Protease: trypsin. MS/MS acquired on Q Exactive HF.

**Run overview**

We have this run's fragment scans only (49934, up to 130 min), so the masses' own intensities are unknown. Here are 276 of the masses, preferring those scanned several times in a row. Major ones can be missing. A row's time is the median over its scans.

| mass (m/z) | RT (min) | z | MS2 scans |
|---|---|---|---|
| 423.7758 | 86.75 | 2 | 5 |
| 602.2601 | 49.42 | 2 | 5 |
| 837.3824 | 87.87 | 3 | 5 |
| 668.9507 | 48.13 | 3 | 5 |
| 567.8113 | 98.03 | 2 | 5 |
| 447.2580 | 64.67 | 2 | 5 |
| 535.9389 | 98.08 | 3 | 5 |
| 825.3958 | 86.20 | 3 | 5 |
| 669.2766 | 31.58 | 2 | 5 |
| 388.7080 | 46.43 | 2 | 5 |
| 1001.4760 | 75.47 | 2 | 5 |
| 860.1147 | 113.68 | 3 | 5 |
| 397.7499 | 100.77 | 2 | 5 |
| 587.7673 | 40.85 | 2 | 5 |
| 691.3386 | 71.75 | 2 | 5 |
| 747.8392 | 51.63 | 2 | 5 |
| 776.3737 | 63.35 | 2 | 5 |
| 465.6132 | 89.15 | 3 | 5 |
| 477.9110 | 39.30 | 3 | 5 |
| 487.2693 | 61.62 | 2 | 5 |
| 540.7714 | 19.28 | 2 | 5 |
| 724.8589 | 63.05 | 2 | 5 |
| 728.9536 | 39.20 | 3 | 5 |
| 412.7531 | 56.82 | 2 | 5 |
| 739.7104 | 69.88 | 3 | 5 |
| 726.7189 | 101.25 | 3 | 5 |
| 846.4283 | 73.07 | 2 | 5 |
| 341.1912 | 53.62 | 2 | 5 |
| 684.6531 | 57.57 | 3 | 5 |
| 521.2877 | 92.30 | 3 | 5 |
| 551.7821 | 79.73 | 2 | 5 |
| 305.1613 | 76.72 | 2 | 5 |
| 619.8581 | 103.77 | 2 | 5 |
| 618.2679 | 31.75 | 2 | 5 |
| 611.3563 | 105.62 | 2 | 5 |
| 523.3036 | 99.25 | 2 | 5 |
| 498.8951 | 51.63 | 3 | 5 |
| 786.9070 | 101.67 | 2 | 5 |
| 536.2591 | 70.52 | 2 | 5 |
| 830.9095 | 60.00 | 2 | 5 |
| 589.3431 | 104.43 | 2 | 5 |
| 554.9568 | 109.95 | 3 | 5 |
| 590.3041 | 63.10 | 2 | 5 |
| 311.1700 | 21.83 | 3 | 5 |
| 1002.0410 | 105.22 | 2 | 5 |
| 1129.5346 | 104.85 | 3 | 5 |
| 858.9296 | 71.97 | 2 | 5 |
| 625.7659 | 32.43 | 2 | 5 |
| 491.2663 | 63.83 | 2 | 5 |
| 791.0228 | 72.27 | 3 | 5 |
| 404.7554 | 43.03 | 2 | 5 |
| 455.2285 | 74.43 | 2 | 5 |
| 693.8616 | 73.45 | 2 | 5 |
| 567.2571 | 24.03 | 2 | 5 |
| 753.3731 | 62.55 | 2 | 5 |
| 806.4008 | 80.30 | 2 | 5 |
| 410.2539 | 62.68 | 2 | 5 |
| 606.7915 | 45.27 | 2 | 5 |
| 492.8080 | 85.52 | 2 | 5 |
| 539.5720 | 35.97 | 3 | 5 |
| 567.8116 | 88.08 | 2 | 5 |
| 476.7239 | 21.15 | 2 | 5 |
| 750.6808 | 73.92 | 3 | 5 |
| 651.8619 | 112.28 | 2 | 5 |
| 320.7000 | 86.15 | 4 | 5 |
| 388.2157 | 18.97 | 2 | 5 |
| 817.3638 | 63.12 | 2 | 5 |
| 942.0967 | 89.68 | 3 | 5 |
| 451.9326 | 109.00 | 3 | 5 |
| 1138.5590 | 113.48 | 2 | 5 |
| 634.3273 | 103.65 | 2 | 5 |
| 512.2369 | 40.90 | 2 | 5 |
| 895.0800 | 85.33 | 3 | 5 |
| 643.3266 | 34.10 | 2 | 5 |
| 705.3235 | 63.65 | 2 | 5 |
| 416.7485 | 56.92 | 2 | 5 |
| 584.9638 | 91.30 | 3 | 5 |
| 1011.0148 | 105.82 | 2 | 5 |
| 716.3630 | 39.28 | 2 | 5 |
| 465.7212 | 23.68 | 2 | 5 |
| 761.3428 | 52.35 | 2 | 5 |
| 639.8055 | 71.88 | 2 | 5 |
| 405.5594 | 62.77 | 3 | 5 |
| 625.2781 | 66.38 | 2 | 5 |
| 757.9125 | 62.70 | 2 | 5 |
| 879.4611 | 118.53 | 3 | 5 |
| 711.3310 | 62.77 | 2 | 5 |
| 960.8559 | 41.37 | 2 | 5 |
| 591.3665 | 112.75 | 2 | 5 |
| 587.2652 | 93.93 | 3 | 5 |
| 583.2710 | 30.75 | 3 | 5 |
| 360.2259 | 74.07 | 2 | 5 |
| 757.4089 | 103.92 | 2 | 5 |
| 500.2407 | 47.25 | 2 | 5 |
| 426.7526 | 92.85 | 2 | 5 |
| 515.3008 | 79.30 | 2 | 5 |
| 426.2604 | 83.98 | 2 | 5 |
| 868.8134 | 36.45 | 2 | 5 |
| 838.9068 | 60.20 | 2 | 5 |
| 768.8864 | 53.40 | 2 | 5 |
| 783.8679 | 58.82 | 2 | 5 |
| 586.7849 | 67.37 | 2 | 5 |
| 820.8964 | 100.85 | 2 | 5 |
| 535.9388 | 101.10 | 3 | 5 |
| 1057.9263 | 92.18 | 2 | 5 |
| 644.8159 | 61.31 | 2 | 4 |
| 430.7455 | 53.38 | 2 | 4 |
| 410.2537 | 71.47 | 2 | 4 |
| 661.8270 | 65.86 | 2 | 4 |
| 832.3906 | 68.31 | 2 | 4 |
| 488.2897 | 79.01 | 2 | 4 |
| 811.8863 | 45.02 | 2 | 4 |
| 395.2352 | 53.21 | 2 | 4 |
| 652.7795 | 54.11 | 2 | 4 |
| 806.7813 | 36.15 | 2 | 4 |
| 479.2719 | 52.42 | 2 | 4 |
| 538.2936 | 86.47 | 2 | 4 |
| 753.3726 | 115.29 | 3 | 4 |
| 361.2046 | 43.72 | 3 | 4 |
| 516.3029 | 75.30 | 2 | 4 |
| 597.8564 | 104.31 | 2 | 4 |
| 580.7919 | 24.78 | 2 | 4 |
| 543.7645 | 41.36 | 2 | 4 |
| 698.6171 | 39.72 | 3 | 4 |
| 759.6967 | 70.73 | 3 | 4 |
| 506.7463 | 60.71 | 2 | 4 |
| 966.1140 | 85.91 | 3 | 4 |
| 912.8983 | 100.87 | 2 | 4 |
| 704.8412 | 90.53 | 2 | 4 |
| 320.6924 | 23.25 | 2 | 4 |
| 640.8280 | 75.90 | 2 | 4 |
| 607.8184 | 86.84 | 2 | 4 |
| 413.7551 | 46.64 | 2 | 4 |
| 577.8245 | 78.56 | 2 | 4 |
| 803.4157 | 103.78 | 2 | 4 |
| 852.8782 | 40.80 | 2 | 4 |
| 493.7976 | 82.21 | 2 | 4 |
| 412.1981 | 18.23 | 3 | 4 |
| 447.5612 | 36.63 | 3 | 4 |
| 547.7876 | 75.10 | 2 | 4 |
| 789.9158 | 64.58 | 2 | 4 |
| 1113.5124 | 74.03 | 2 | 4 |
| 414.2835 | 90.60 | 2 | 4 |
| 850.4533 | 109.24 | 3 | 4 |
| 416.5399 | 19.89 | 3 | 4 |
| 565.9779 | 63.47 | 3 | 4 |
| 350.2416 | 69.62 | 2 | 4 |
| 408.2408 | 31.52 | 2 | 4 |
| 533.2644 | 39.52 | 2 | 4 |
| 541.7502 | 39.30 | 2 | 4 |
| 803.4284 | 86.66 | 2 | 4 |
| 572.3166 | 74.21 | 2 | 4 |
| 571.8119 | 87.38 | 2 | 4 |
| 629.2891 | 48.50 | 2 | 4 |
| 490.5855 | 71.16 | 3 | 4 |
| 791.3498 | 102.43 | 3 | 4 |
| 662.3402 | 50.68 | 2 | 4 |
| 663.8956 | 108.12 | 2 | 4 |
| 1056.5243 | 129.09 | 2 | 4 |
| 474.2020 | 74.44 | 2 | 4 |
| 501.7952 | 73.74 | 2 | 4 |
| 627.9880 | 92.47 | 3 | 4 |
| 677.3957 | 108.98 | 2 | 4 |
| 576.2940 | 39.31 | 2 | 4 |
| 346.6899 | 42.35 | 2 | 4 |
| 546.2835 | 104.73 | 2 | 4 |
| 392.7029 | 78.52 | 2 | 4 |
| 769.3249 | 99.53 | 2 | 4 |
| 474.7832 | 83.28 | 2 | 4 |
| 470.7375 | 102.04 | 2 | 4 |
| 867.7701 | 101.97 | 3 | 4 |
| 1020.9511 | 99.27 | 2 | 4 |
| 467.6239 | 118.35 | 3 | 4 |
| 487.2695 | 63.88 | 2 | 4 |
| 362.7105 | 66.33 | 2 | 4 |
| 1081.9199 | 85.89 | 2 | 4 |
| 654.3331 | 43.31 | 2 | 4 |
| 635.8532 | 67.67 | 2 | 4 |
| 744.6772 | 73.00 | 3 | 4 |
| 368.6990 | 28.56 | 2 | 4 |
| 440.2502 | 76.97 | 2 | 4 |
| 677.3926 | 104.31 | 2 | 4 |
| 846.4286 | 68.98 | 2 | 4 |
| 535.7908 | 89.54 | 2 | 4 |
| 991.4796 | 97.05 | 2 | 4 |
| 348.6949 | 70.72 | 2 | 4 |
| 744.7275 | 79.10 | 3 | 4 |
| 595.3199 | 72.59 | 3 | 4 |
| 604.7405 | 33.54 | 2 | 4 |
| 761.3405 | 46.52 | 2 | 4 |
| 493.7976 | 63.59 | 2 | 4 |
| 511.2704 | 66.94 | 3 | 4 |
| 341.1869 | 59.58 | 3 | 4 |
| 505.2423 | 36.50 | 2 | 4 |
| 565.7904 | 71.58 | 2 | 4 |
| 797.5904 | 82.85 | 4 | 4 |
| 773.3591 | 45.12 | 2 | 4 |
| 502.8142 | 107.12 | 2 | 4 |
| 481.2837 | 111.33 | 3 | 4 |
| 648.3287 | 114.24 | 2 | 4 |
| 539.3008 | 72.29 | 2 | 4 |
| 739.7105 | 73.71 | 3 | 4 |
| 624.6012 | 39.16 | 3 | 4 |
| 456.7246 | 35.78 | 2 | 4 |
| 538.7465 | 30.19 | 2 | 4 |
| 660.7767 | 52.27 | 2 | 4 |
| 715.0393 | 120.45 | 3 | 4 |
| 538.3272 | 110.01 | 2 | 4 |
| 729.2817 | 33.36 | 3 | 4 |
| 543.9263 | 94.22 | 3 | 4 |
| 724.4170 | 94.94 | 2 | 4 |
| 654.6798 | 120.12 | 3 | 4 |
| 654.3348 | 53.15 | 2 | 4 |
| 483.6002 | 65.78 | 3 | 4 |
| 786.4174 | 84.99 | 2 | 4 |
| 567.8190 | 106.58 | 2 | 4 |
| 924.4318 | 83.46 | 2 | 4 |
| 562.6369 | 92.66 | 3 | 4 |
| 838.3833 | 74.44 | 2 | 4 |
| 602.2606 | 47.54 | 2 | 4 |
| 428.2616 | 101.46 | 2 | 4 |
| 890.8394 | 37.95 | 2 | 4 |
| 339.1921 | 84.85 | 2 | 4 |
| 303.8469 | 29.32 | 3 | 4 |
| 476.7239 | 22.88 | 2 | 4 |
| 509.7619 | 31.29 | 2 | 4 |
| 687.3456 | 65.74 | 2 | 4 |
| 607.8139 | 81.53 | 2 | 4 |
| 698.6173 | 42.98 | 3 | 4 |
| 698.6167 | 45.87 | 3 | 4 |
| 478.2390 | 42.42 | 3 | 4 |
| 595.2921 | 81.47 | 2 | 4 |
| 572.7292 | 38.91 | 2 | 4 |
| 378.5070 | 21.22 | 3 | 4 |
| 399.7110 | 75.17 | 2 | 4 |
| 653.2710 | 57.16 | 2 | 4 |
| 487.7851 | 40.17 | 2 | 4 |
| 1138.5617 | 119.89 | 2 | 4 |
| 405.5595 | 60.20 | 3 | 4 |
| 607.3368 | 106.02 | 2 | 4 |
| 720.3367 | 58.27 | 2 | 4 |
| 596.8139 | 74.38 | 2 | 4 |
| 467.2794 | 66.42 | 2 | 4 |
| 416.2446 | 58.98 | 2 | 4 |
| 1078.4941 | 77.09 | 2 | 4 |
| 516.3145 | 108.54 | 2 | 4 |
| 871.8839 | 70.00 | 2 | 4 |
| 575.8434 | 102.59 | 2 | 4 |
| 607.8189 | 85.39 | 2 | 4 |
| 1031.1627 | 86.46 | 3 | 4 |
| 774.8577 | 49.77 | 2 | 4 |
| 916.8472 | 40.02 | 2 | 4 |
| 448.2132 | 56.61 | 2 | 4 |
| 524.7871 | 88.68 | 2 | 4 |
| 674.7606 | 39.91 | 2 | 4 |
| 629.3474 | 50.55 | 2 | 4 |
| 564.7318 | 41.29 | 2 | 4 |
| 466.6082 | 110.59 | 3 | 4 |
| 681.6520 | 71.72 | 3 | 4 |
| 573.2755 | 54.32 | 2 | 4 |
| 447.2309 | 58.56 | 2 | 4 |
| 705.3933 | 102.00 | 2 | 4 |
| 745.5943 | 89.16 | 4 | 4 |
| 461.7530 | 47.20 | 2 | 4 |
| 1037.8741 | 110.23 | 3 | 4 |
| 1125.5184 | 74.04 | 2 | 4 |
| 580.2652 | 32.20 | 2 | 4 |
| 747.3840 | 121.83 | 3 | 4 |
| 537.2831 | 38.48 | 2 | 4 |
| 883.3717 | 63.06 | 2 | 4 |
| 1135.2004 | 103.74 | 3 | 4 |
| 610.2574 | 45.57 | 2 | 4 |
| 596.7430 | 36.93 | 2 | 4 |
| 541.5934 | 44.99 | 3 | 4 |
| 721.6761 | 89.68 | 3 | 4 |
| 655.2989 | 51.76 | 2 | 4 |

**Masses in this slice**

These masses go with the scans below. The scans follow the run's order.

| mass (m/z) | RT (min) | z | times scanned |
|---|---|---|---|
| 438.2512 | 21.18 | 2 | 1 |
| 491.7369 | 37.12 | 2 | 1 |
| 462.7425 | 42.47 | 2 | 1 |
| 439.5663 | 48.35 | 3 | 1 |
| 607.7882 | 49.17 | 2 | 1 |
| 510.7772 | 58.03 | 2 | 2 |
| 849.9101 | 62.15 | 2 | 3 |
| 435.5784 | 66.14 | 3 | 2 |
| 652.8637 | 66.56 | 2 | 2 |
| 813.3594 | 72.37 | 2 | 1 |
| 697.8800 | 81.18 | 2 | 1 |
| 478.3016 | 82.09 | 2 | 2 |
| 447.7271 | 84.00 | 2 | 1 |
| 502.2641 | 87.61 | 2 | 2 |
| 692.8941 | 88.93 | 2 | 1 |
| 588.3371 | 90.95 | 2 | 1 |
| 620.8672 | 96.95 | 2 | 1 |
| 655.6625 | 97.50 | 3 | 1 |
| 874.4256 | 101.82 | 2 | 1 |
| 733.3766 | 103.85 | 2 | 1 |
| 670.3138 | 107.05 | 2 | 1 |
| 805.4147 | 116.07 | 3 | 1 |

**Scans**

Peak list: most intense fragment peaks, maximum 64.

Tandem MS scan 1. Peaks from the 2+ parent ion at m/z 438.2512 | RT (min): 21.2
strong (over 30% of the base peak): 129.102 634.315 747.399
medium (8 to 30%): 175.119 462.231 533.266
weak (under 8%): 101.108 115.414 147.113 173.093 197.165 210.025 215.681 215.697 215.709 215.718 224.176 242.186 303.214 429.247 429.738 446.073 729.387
Rank 1: KLTAATDR
ID confidence: very strong, 99%
Also possible: nothing close
Fragment annotation: a1 = 101.108 | internal TA = 173.093 | y1 = 175.119 | b2-H2O = 224.176 | b2 = 242.186 | precursor-H2O^2+ = 429.247 | precursor-NH3^2+ = 429.738 | y4 = 462.231 | y5 = 533.266 | y6 = 634.315 | y7-H2O = 729.387 | y7 = 747.399

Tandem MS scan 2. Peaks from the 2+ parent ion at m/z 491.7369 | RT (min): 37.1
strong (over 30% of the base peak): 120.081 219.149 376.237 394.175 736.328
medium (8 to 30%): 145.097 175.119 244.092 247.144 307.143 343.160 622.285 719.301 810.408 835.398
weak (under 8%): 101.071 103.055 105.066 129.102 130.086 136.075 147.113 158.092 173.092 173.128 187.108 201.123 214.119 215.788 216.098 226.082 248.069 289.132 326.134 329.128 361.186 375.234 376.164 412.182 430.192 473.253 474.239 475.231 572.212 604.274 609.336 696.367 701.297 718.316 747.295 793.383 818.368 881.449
Rank 1: FVNEVSC[Carbamidomethyl]K
ID confidence: very strong, 99%
Also possible: nothing close
Fragment annotation: Imm-F = 120.081 | y1-H2O = 129.102 | y1-NH3 = 130.086 | y1 = 147.113 | internal VS = 187.108 | internal VN = 214.119 | internal NE-CO = 216.098 | a2 = 219.149 | internal NE-H2O = 226.082 | internal NE = 244.092 | b2 = 247.144 | internal SC[Carbamidomethyl] = 248.069 | y2-H2O = 289.132 | y2 = 307.143 | internal VNE = 343.160 | b3 = 361.186 | y3-H2O = 376.164 | y3 = 394.175 | internal NEVS = 430.192 | y4-H2O = 475.231 | y5-H2O = 604.274 | y5 = 622.285 | y6-H2O = 718.316 | y6-NH3 = 719.301 | y6 = 736.328 | y7-NH3 = 818.368 | y7 = 835.398

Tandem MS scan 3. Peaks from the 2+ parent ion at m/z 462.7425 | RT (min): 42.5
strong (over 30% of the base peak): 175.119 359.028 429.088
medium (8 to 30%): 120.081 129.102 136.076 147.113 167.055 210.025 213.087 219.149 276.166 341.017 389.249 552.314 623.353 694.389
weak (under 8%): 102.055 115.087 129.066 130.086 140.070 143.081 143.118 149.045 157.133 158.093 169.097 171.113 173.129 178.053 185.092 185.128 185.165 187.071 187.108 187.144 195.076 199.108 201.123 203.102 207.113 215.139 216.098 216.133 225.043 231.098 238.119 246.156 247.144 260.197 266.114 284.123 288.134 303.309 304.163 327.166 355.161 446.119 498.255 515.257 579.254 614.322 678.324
Rank 1: ETAAYLTR
ID confidence: strong, 95%
Also possible: nothing close
Fragment annotation: a1 = 102.055 | Imm-Y = 136.076 | y1-NH3 = 158.093 | y1 = 175.119 | a2 = 203.102 | b2-H2O = 213.087 | b2 = 231.098 | y2 = 276.166 | b3-H2O = 284.123 | b4-H2O = 355.161 | y3 = 389.249 | y4 = 552.314 | y5 = 623.353 | y6 = 694.389

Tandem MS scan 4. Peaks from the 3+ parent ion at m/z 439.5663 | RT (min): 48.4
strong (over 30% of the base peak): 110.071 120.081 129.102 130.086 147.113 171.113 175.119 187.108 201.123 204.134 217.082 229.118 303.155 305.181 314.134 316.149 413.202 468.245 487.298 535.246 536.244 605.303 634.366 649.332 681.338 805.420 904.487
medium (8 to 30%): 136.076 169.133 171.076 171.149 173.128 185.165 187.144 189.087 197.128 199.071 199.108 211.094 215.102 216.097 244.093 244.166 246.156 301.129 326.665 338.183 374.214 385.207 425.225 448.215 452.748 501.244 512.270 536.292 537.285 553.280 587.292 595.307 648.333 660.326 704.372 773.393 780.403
Rank 1: PTDVVTVHYTGK
ID confidence: very strong, 99%
Also possible: nothing close
Fragment annotation: Imm-H = 110.071 | y1-H2O = 129.102 | y1-NH3 = 130.086 | Imm-Y = 136.076 | y1 = 147.113 | a2 = 171.113 | internal VT-CO = 173.128 | y2-NH3 = 187.108 | internal TD-CO = 189.087 | internal TD-H2O = 199.071 | b2 = 199.108 | internal VT = 201.123 | y2 = 204.134 | internal DV = 215.102 | internal TD = 217.082 | internal HY = 301.129 | y5^2+ = 303.155 | y3 = 305.181 | b3 = 314.134 | internal TDV = 316.149 | internal TVH = 338.183 | a4 = 385.207 | b4 = 413.202 | b8^2+ = 425.225 | y8^2+ = 452.748 | y4 = 468.245 | internal TVHY = 501.244 | b5 = 512.270 | y5-H2O = 587.292 | b6-H2O = 595.307 | y5 = 605.303 | y6 = 704.372 | y7 = 805.420 | y8 = 904.487

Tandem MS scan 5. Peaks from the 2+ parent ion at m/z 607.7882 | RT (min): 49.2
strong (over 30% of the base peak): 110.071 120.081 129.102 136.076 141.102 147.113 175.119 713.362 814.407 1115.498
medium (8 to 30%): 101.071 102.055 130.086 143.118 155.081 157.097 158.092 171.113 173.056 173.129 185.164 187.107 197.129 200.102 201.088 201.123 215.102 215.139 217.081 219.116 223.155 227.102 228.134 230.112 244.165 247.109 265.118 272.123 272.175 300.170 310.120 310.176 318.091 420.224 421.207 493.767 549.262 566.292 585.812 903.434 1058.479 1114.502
Rank 1: VGN[Deamidated]ETFQQYK
ID confidence: very strong, 99%
Also possible: nothing close
Fragment annotation: Imm-Q = 101.071 | Imm-E = 102.055 | Imm-F = 120.081 | a2 = 129.102 | y1-NH3 = 130.086 | Imm-Y = 136.076 | y1 = 147.113 | b2 = 157.097 | internal GN[Deamidated] = 173.056 | b3 = 272.123 | y2 = 310.176 | y3-H2O = 420.224 | y3-NH3 = 421.207 | y4-NH3 = 549.262 | y4 = 566.292 | y5 = 713.362 | y6 = 814.407 | y8 = 1058.479 | y9 = 1115.498

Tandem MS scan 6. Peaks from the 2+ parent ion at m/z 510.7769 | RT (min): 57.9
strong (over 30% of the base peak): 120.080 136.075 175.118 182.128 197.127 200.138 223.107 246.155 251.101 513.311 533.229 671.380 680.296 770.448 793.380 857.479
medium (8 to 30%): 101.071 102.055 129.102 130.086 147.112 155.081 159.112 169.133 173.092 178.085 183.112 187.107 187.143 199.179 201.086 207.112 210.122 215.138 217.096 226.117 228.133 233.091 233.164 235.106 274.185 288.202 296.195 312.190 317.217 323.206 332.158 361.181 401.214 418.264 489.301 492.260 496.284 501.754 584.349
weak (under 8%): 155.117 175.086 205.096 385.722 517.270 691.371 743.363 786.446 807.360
Rank 1: YSVSAPQIR
ID confidence: very strong, 99%
Also possible: nothing close
Fragment annotation: Imm-Q = 101.071 | Imm-Y = 136.075 | y1 = 175.118 | a2 = 223.107 | b2-H2O = 233.091 | b2 = 251.101 | y2 = 288.202 | b3-H2O = 332.158 | y4-NH3 = 496.284 | y4 = 513.311 | y5 = 584.349 | y6 = 671.380 | y7 = 770.448 | y8 = 857.479

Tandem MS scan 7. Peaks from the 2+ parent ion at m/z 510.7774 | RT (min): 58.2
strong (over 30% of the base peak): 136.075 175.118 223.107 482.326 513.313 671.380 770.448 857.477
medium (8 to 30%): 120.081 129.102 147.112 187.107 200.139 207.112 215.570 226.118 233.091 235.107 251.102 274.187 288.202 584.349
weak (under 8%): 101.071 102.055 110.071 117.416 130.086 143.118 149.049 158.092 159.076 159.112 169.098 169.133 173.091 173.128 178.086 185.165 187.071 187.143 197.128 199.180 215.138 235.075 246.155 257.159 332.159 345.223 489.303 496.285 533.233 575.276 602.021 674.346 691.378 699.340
The same precursor as scan 6 and at about the same time. Recurring here: that scan's b2, y1, y2, y4, y5, y6, y7 and y8.
Rank 1: YSVSAPQIR
ID confidence: very strong, 99%
Also possible: nothing close
Fragment annotation: Imm-Q = 101.071 | Imm-Y = 136.075 | y1-NH3 = 158.092 | internal SA = 159.076 | internal SV-CO = 159.112 | internal AP = 169.098 | y1 = 175.118 | internal SV = 187.107 | a2 = 223.107 | internal PQ = 226.118 | b2-H2O = 233.091 | b2 = 251.102 | y4^2+ = 257.159 | y2 = 288.202 | b3-H2O = 332.159 | y4-NH3 = 496.285 | y4 = 513.313 | y5 = 584.349 | y6 = 671.380 | y7 = 770.448 | y8 = 857.477

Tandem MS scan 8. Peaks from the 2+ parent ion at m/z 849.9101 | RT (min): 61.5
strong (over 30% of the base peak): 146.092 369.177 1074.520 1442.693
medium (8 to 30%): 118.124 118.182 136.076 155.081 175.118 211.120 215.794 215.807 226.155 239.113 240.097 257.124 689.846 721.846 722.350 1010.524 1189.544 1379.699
Rank 1: QQPGVDPEAVM[Oxidation]EGVAR
ID confidence: strong, 90%
Also possible: nothing close
Fragment annotation: internal PG = 155.081 | y1 = 175.118 | b2-H2O = 239.113 | b2-NH3 = 240.097 | b2 = 257.124 | internal PGVD = 369.177 | y14-CH4SO^2+ = 689.846 | y14^2+ = 721.846 | b7 = 722.350 | y10-CH4SO = 1010.524 | y10 = 1074.520 | y11 = 1189.544 | y14 = 1442.693

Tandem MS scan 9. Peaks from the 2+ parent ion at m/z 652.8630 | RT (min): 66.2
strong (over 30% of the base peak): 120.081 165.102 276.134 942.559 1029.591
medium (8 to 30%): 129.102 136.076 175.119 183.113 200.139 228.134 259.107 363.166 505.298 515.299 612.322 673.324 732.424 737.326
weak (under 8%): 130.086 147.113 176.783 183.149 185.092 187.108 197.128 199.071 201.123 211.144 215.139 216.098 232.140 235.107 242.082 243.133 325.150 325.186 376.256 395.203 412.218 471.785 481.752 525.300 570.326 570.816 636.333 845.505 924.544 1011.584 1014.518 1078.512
Rank 1: FQSPINIETKK
ID confidence: very strong, 99%
Also possible: nothing close
Fragment annotation: Imm-F = 120.081 | y1-H2O = 129.102 | y1-NH3 = 130.086 | y1 = 147.113 | internal PI-CO = 183.149 | internal SP = 185.092 | internal IN-CO = 200.139 | internal PI = 211.144 | internal IE-CO = 215.139 | internal QS = 216.098 | internal IN = 228.134 | internal IE = 243.133 | b2-NH3 = 259.107 | b2 = 276.134 | internal PIN = 325.186 | b3 = 363.166 | y3 = 376.256 | internal SPIN = 412.218 | y8^2+ = 471.785 | y4 = 505.298 | y9^2+ = 515.299 | y10-H2O^2+ = 570.326 | y6 = 732.424 | y7 = 845.505 | y8-H2O = 924.544 | y8 = 942.559 | y9-H2O = 1011.584 | y9 = 1029.591

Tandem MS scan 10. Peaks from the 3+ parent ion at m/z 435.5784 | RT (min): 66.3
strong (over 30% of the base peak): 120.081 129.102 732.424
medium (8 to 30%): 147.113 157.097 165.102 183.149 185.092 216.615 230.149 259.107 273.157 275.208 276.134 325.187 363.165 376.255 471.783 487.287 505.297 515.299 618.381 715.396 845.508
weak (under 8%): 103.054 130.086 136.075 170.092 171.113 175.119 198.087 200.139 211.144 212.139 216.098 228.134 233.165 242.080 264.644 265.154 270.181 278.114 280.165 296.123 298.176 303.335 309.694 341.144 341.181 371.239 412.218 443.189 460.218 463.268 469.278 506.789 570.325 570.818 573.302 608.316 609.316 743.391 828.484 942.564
The same neutral mass as scan 9, at another charge and at about the same time. The peaks in common include that scan's y1, y3, y4, y6, y7, y8, y8^2+ and y9^2+.
Rank 1: FQSPINIETKK
ID confidence: very strong, 99%
Also possible: nothing close
Fragment annotation: Imm-F = 120.081 | y1-H2O = 129.102 | y1-NH3 = 130.086 | y1 = 147.113 | internal SP-CO = 157.097 | internal PI-CO = 183.149 | internal SP = 185.092 | internal QS-H2O = 198.087 | internal IN-CO = 200.139 | internal PI = 211.144 | internal TK-H2O = 212.139 | internal QS = 216.098 | internal IN = 228.134 | internal TK = 230.149 | b2-NH3 = 259.107 | y2 = 275.208 | b2 = 276.134 | internal SPI-H2O = 280.165 | internal SPI = 298.176 | y5^2+ = 309.694 | internal PIN = 325.187 | b3 = 363.165 | y3 = 376.255 | internal SPIN = 412.218 | b4-NH3 = 443.189 | b4 = 460.218 | y8-NH3^2+ = 463.268 | y8^2+ = 471.783 | y4-H2O = 487.287 | y4 = 505.297 | y9-NH3^2+ = 506.789 | y9^2+ = 515.299 | y10-H2O^2+ = 570.325 | y10-NH3^2+ = 570.818 | b5 = 573.302 | y5 = 618.381 | y6-NH3 = 715.396 | y6 = 732.424 | y7-NH3 = 828.484 | y7 = 845.508 | y8 = 942.564

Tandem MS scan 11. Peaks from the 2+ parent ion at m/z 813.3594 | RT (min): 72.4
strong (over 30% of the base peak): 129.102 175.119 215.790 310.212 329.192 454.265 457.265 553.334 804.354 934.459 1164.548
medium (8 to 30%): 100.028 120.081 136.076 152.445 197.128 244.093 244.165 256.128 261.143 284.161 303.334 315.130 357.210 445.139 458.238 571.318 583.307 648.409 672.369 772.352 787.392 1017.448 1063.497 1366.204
Rank 1: QDAM[Oxidation]TEFDTLEPGR
ID confidence: very strong, 99%
Also possible: nothing close
Fragment annotation: Imm-F = 120.081 | y1 = 175.119 | b2 = 244.093 | b3 = 315.130 | y3 = 329.192 | b4-NH3 = 445.139 | y4 = 458.238 | y5 = 571.318 | y6 = 672.369 | y7 = 787.392 | precursor-H2O^2+ = 804.354 | y8 = 934.459 | y9 = 1063.497 | y10 = 1164.548

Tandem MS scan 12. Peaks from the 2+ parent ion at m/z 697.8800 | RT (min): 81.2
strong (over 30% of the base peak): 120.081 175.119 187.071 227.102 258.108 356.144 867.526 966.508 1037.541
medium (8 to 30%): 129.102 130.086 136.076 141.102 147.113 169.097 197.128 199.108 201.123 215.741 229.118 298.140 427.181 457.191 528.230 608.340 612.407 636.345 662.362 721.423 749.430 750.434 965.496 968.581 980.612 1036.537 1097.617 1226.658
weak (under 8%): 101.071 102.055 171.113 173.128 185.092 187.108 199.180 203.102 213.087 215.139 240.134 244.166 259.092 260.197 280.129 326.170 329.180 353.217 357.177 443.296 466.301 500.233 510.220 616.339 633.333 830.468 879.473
Rank 1: APEETPASPAALLK
ID confidence: very strong, 99%
Also possible: nothing close
Fragment annotation: Imm-E = 102.055 | y1-H2O = 129.102 | y1-NH3 = 130.086 | a2 = 141.102 | y1 = 147.113 | b2 = 169.097 | internal PAA = 240.134 | y2 = 260.197 | b3-H2O = 280.129 | b3 = 298.140 | internal PAAL = 353.217 | internal PEE = 356.144 | internal TPAS = 357.177 | b4 = 427.181 | internal PEET = 457.191 | internal PAALL = 466.301 | a5 = 500.233 | b5-H2O = 510.220 | b5 = 528.230 | y6 = 612.407 | y13^2+ = 662.362 | y9 = 867.526 | y10 = 968.581 | y11 = 1097.617 | y12 = 1226.658

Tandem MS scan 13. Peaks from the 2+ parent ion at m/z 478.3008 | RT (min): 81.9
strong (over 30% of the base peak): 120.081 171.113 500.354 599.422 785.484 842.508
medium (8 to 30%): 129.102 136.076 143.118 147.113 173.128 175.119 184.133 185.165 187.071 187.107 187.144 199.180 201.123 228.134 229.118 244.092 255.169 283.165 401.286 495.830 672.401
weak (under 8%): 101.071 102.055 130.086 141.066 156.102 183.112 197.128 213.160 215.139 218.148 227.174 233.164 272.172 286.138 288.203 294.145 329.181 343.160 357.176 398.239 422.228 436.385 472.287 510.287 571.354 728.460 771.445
Rank 1: LGGEVVLLR
ID confidence: very strong, 99%
Also possible: nothing close
Fragment annotation: Imm-E = 102.055 | a2 = 143.118 | b2 = 171.113 | y1 = 175.119 | internal VL-CO = 185.165 | internal GE = 187.071 | internal LL-CO = 199.180 | internal EV-CO = 201.123 | internal VL = 213.160 | internal LL = 227.174 | b3 = 228.134 | internal EV = 229.118 | internal GGE = 244.092 | internal GEV = 286.138 | y2 = 288.203 | a4 = 329.181 | internal GGEV = 343.160 | b4 = 357.176 | y3 = 401.286 | y4 = 500.354 | y5 = 599.422 | y6 = 728.460 | y7 = 785.484 | y8 = 842.508

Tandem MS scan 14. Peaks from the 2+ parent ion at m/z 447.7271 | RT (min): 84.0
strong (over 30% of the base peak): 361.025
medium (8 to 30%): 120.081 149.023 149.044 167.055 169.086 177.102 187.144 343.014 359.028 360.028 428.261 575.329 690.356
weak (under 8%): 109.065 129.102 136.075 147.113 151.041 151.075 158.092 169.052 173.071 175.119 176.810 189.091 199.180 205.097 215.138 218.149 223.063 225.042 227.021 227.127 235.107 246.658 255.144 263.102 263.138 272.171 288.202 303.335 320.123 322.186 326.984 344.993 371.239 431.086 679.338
Rank 1: GFDFGVPR
ID confidence: very strong, 99%
Also possible: nothing close
Fragment annotation: Imm-F = 120.081 | y1-NH3 = 158.092 | y1 = 175.119 | a2 = 177.102 | b2 = 205.097 | y2-NH3 = 255.144 | y2 = 272.171 | b3 = 320.123 | y3 = 371.239 | y4 = 428.261 | y5 = 575.329 | y6 = 690.356

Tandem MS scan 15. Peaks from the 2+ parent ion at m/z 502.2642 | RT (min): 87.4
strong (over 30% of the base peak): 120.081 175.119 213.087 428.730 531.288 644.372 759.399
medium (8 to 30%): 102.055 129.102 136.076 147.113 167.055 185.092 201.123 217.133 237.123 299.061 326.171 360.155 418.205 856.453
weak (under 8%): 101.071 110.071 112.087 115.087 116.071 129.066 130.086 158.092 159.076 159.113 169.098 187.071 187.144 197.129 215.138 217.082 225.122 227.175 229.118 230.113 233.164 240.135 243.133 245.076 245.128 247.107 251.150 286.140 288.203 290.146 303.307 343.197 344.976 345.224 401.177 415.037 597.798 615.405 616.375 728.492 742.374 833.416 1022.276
Rank 1: FPDILQDR
ID confidence: very strong, 99%
Also possible: nothing close
Fragment annotation: Imm-Q = 101.071 | Imm-R-NH3 = 112.087 | Imm-F = 120.081 | y1-NH3 = 158.092 | y1 = 175.119 | internal PD-CO = 185.092 | internal DI-CO = 201.123 | internal PD = 213.087 | a2 = 217.133 | internal IL = 227.175 | internal DI = 229.118 | b2 = 245.128 | y2 = 290.146 | internal PDI = 326.171 | b3 = 360.155 | y3-NH3 = 401.177 | y3 = 418.205 | y7^2+ = 428.730 | y4 = 531.288 | y5 = 644.372 | y6-NH3 = 742.374 | y6 = 759.399 | y7 = 856.453

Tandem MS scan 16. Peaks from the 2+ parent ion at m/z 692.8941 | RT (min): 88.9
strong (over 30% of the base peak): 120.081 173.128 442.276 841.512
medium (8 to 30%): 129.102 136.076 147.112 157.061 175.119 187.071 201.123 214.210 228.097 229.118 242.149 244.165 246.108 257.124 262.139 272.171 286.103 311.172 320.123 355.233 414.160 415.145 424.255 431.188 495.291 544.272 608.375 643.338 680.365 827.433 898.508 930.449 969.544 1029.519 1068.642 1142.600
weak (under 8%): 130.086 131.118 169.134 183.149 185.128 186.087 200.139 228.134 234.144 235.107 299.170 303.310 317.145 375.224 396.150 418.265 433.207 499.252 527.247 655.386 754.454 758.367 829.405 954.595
Rank 1: SSAANIPVNLALSK
ID confidence: very strong, 99%
Also possible: nothing close
Fragment annotation: y1-H2O = 129.102 | y1-NH3 = 130.086 | y1 = 147.112 | b2-H2O = 157.061 | b3-H2O = 228.097 | y2 = 234.144 | b3 = 246.108 | internal AAN = 257.124 | internal ANI = 299.170 | internal PVN = 311.172 | b4 = 317.145 | b5-NH3 = 414.160 | y4 = 418.265 | internal NIPV = 424.255 | b5 = 431.188 | internal PVNLA = 495.291 | b6-NH3 = 527.247 | b6 = 544.272 | internal PVNLAL = 608.375 | y8 = 841.512 | y9 = 954.595 | y10 = 1068.642

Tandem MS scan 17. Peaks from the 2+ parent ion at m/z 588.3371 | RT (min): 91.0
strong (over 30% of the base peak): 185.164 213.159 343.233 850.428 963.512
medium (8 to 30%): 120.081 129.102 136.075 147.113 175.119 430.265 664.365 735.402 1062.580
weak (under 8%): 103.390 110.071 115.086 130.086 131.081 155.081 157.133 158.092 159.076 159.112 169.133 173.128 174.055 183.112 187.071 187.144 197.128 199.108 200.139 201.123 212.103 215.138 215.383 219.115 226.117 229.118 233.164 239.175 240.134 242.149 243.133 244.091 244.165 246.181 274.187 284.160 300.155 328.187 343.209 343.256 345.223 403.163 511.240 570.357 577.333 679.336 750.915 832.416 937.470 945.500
Rank 1: IVLDASFSPVK
ID confidence: very strong, 99%
Also possible: nothing close
Fragment annotation: Imm-F = 120.081 | y1-H2O = 129.102 | y1-NH3 = 130.086 | internal AS-CO = 131.081 | y1 = 147.113 | internal AS = 159.076 | internal PV-CO = 169.133 | a2 = 185.164 | internal DA = 187.071 | internal PV = 197.128 | internal LD-CO = 201.123 | b2 = 213.159 | internal LD = 229.118 | y2 = 246.181 | internal SPV = 284.160 | internal LDA = 300.155 | internal VLD = 328.187 | y3 = 343.233 | y4 = 430.265 | y5 = 577.333 | y6 = 664.365 | y7 = 735.402 | y8-H2O = 832.416 | y8 = 850.428 | y9-H2O = 945.500 | y9 = 963.512 | y10 = 1062.580

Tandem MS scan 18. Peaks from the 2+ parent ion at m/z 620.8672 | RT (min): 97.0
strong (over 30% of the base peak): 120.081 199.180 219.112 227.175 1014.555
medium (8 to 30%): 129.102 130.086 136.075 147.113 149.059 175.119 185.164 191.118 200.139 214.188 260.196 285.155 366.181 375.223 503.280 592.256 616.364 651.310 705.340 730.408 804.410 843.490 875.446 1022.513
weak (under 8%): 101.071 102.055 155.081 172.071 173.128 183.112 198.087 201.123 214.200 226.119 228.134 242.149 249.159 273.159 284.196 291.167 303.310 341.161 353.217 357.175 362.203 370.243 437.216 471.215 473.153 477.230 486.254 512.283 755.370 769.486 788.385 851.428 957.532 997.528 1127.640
Rank 1: LLGNLNIQDLK
ID confidence: very strong, 99%
Also possible: nothing close
Fragment annotation: Imm-Q = 101.071 | y1-H2O = 129.102 | y1-NH3 = 130.086 | y1 = 147.113 | a2 = 199.180 | b2 = 227.175 | y2 = 260.196 | b3 = 284.196 | internal LGN = 285.155 | internal IQD = 357.175 | y3 = 375.223 | internal NIQD = 471.215 | y4-NH3 = 486.254 | y4 = 503.280 | y5 = 616.364 | y6 = 730.408 | y7 = 843.490 | y8 = 957.532 | y9-NH3 = 997.528 | y9 = 1014.555 | y10 = 1127.640

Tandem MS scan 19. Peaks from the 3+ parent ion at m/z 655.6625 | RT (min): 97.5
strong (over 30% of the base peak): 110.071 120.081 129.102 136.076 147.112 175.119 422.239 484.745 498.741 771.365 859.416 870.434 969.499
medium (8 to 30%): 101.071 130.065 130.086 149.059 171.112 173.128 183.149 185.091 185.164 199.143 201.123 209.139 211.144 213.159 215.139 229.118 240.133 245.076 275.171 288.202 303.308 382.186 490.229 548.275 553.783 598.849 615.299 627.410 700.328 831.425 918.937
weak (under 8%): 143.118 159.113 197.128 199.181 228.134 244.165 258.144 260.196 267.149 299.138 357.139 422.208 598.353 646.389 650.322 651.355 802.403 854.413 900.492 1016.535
Rank 1: KEDELPFHVVAYDFGAK
ID confidence: very strong, 99%
Also possible: nothing close
Fragment annotation: Imm-H = 110.071 | Imm-F = 120.081 | y1-H2O = 129.102 | y1-NH3 = 130.086 | Imm-Y = 136.076 | internal VA-CO = 143.118 | y1 = 147.112 | internal VA = 171.112 | internal LP-CO = 183.149 | internal VV = 199.143 | y2-NH3 = 201.123 | internal LP = 211.144 | b2-H2O = 240.133 | internal ED = 245.076 | b2 = 258.144 | y3 = 275.171 | internal PFH = 382.186 | y4 = 422.239 | b8-NH3^2+ = 490.229 | b8^2+ = 498.741 | b9^2+ = 548.275 | y10^2+ = 553.783 | b5 = 615.299 | internal PFHVVA = 651.355 | y6 = 700.328 | y7 = 771.365 | a7 = 831.425 | y15^2+ = 854.413 | b7 = 859.416 | y8 = 870.434 | y16^2+ = 918.937 | y9 = 969.499

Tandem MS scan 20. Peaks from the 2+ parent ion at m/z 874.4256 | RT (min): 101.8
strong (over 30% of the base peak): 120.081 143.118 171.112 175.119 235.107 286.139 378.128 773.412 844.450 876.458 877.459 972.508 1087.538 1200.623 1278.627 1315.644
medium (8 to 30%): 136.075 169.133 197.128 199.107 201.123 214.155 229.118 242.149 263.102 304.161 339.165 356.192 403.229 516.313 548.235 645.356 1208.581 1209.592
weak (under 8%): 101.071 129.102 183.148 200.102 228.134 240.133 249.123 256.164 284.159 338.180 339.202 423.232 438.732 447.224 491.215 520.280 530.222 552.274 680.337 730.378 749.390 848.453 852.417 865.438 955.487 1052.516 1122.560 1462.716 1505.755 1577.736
Rank 1: GIDFDLDQAQEIVER
ID confidence: very strong, 99%
Also possible: nothing close
Fragment annotation: Imm-Q = 101.071 | Imm-F = 120.081 | a2 = 143.118 | b2 = 171.112 | y1 = 175.119 | internal QA = 200.102 | internal ID-CO = 201.123 | internal ID = 229.118 | internal DF-CO = 235.107 | internal DF = 263.102 | b3 = 286.139 | y2 = 304.161 | internal DFD = 378.128 | y3 = 403.229 | internal IDFD = 491.215 | y4 = 516.313 | b5-H2O = 530.222 | b5 = 548.235 | y5 = 645.356 | y6 = 773.412 | y7 = 844.450 | y8-NH3 = 955.487 | y8 = 972.508 | y9 = 1087.538 | y10 = 1200.623 | y11 = 1315.644 | y12 = 1462.716 | y13 = 1577.736

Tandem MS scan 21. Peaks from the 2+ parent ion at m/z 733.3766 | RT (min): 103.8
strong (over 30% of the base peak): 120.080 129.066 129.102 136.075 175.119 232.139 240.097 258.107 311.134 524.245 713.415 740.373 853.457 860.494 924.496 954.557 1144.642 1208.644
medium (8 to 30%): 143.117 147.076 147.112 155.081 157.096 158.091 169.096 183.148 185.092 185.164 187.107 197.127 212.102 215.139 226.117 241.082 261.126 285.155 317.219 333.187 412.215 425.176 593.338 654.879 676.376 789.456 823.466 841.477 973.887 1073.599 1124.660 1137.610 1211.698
Rank 1: EQANVALM[Oxidation]FLTGR
ID confidence: very strong, 99%
Also possible: nothing close
Fragment annotation: Imm-F = 120.080 | y1-NH3 = 158.091 | y1 = 175.119 | internal LT-H2O = 197.127 | internal LT = 215.139 | y2 = 232.139 | b2-H2O = 240.097 | b2-NH3 = 241.082 | b2 = 258.107 | internal LM[Oxidation] = 261.126 | internal ANV = 285.155 | b3-H2O = 311.134 | y3 = 333.187 | b4-H2O = 425.176 | b5-H2O = 524.245 | y5 = 593.338 | y6-CH4SO = 676.376 | y6 = 740.373 | y7-CH4SO = 789.456 | y7 = 853.457 | y8-CH4SO = 860.494 | y8 = 924.496 | y10 = 1137.610 | y11-CH4SO = 1144.642 | y11 = 1208.644
Likely interfering peptide: VGPSGLLQPLADGLK [z=2] - y1 = 147.112 | b2 = 157.096 | y3 = 317.219 | y7 = 713.415 | y8 = 841.477 | y9 = 954.557 | y11 = 1124.660 | y12 = 1211.698

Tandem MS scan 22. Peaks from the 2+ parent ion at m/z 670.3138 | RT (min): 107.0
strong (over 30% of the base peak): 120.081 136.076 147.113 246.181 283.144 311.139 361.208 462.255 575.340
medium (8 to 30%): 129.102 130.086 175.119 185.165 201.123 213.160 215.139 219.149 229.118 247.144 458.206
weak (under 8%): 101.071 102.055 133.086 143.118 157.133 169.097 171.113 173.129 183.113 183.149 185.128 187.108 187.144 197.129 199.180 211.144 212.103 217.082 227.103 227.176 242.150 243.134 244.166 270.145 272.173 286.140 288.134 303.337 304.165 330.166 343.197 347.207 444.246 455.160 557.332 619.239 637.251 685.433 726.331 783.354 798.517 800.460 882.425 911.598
Rank 1: FYFVGC[Trioxidation]LTDVK
ID confidence: strong, 90%
Also possible: nothing close
Fragment annotation: Imm-F = 120.081 | y1-H2O = 129.102 | y1-NH3 = 130.086 | Imm-Y = 136.076 | y1 = 147.113 | internal LT-CO = 187.144 | internal LT-H2O = 197.129 | internal LT = 215.139 | internal TD = 217.082 | internal FV-CO = 219.149 | y2 = 246.181 | internal FV = 247.144 | a2 = 283.144 | internal FVG = 304.165 | b2 = 311.139 | internal LTD = 330.166 | y3-H2O = 343.197 | y3 = 361.208 | y4-H2O = 444.246 | internal FVGC[Trioxidation] = 455.160 | b3 = 458.206 | y4 = 462.255 | y5-H2O = 557.332 | y5 = 575.340 | y6 = 726.331 | y7 = 783.354 | y8 = 882.425

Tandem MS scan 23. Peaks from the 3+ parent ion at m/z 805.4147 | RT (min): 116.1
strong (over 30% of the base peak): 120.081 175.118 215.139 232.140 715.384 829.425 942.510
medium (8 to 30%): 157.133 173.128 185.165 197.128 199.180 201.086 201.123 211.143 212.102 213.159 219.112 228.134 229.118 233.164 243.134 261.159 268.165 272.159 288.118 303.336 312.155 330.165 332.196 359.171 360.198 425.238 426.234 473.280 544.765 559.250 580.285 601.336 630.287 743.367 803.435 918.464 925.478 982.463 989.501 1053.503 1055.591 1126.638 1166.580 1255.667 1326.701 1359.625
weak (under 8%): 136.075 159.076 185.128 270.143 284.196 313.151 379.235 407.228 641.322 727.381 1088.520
Rank 1: EISLSEAPNFAEAIINNQIQGR
ID confidence: very strong, 99%
Also possible: nothing close
Fragment annotation: Imm-F = 120.081 | internal AI-CO = 157.133 | internal IS-CO = 173.128 | y1 = 175.118 | internal AI = 185.128 | internal EA = 201.086 | internal IS = 201.123 | internal PN = 212.102 | a2 = 215.139 | internal FA = 219.112 | internal IN = 228.134 | y2 = 232.140 | b2 = 243.134 | internal SEA = 288.118 | b3-H2O = 312.155 | b3 = 330.165 | internal PNF = 359.171 | y3 = 360.198 | b4-H2O = 425.238 | y4 = 473.280 | internal PNFAE = 559.250 | y5 = 601.336 | internal PNFAEA = 630.287 | y6 = 715.384 | y7 = 829.425 | y8-NH3 = 925.478 | y8 = 942.510 | y9 = 1055.591 | b10 = 1088.520 | y10 = 1126.638 | y11 = 1255.667 | y12 = 1326.701 | b13 = 1359.625

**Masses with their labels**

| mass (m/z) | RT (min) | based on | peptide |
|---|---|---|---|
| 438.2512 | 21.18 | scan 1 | KLTAATDR |
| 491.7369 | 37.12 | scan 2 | FVNEVSC[Carbamidomethyl]K |
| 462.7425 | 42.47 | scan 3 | ETAAYLTR |
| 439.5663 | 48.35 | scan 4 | PTDVVTVHYTGK |
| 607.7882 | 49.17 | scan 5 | VGN[Deamidated]ETFQQYK |
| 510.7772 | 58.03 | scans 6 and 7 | YSVSAPQIR |
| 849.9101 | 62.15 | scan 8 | QQPGVDPEAVM[Oxidation]EGVAR |
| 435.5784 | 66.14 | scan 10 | FQSPINIETKK |
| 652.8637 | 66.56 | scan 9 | FQSPINIETKK |
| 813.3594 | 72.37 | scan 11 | QDAM[Oxidation]TEFDTLEPGR |
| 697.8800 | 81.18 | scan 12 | APEETPASPAALLK |
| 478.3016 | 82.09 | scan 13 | LGGEVVLLR |
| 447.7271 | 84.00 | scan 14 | GFDFGVPR |
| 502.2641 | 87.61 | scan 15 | FPDILQDR |
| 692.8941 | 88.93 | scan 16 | SSAANIPVNLALSK |
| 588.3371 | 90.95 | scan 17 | IVLDASFSPVK |
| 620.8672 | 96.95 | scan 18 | LLGNLNIQDLK |
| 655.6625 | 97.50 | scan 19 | KEDELPFHVVAYDFGAK |
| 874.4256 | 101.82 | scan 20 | GIDFDLDQAQEIVER |
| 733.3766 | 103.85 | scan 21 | EQANVALM[Oxidation]FLTGR |
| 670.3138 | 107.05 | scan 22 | FYFVGC[Trioxidation]LTDVK |
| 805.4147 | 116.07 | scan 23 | EISLSEAPNFAEAIINNQIQGR |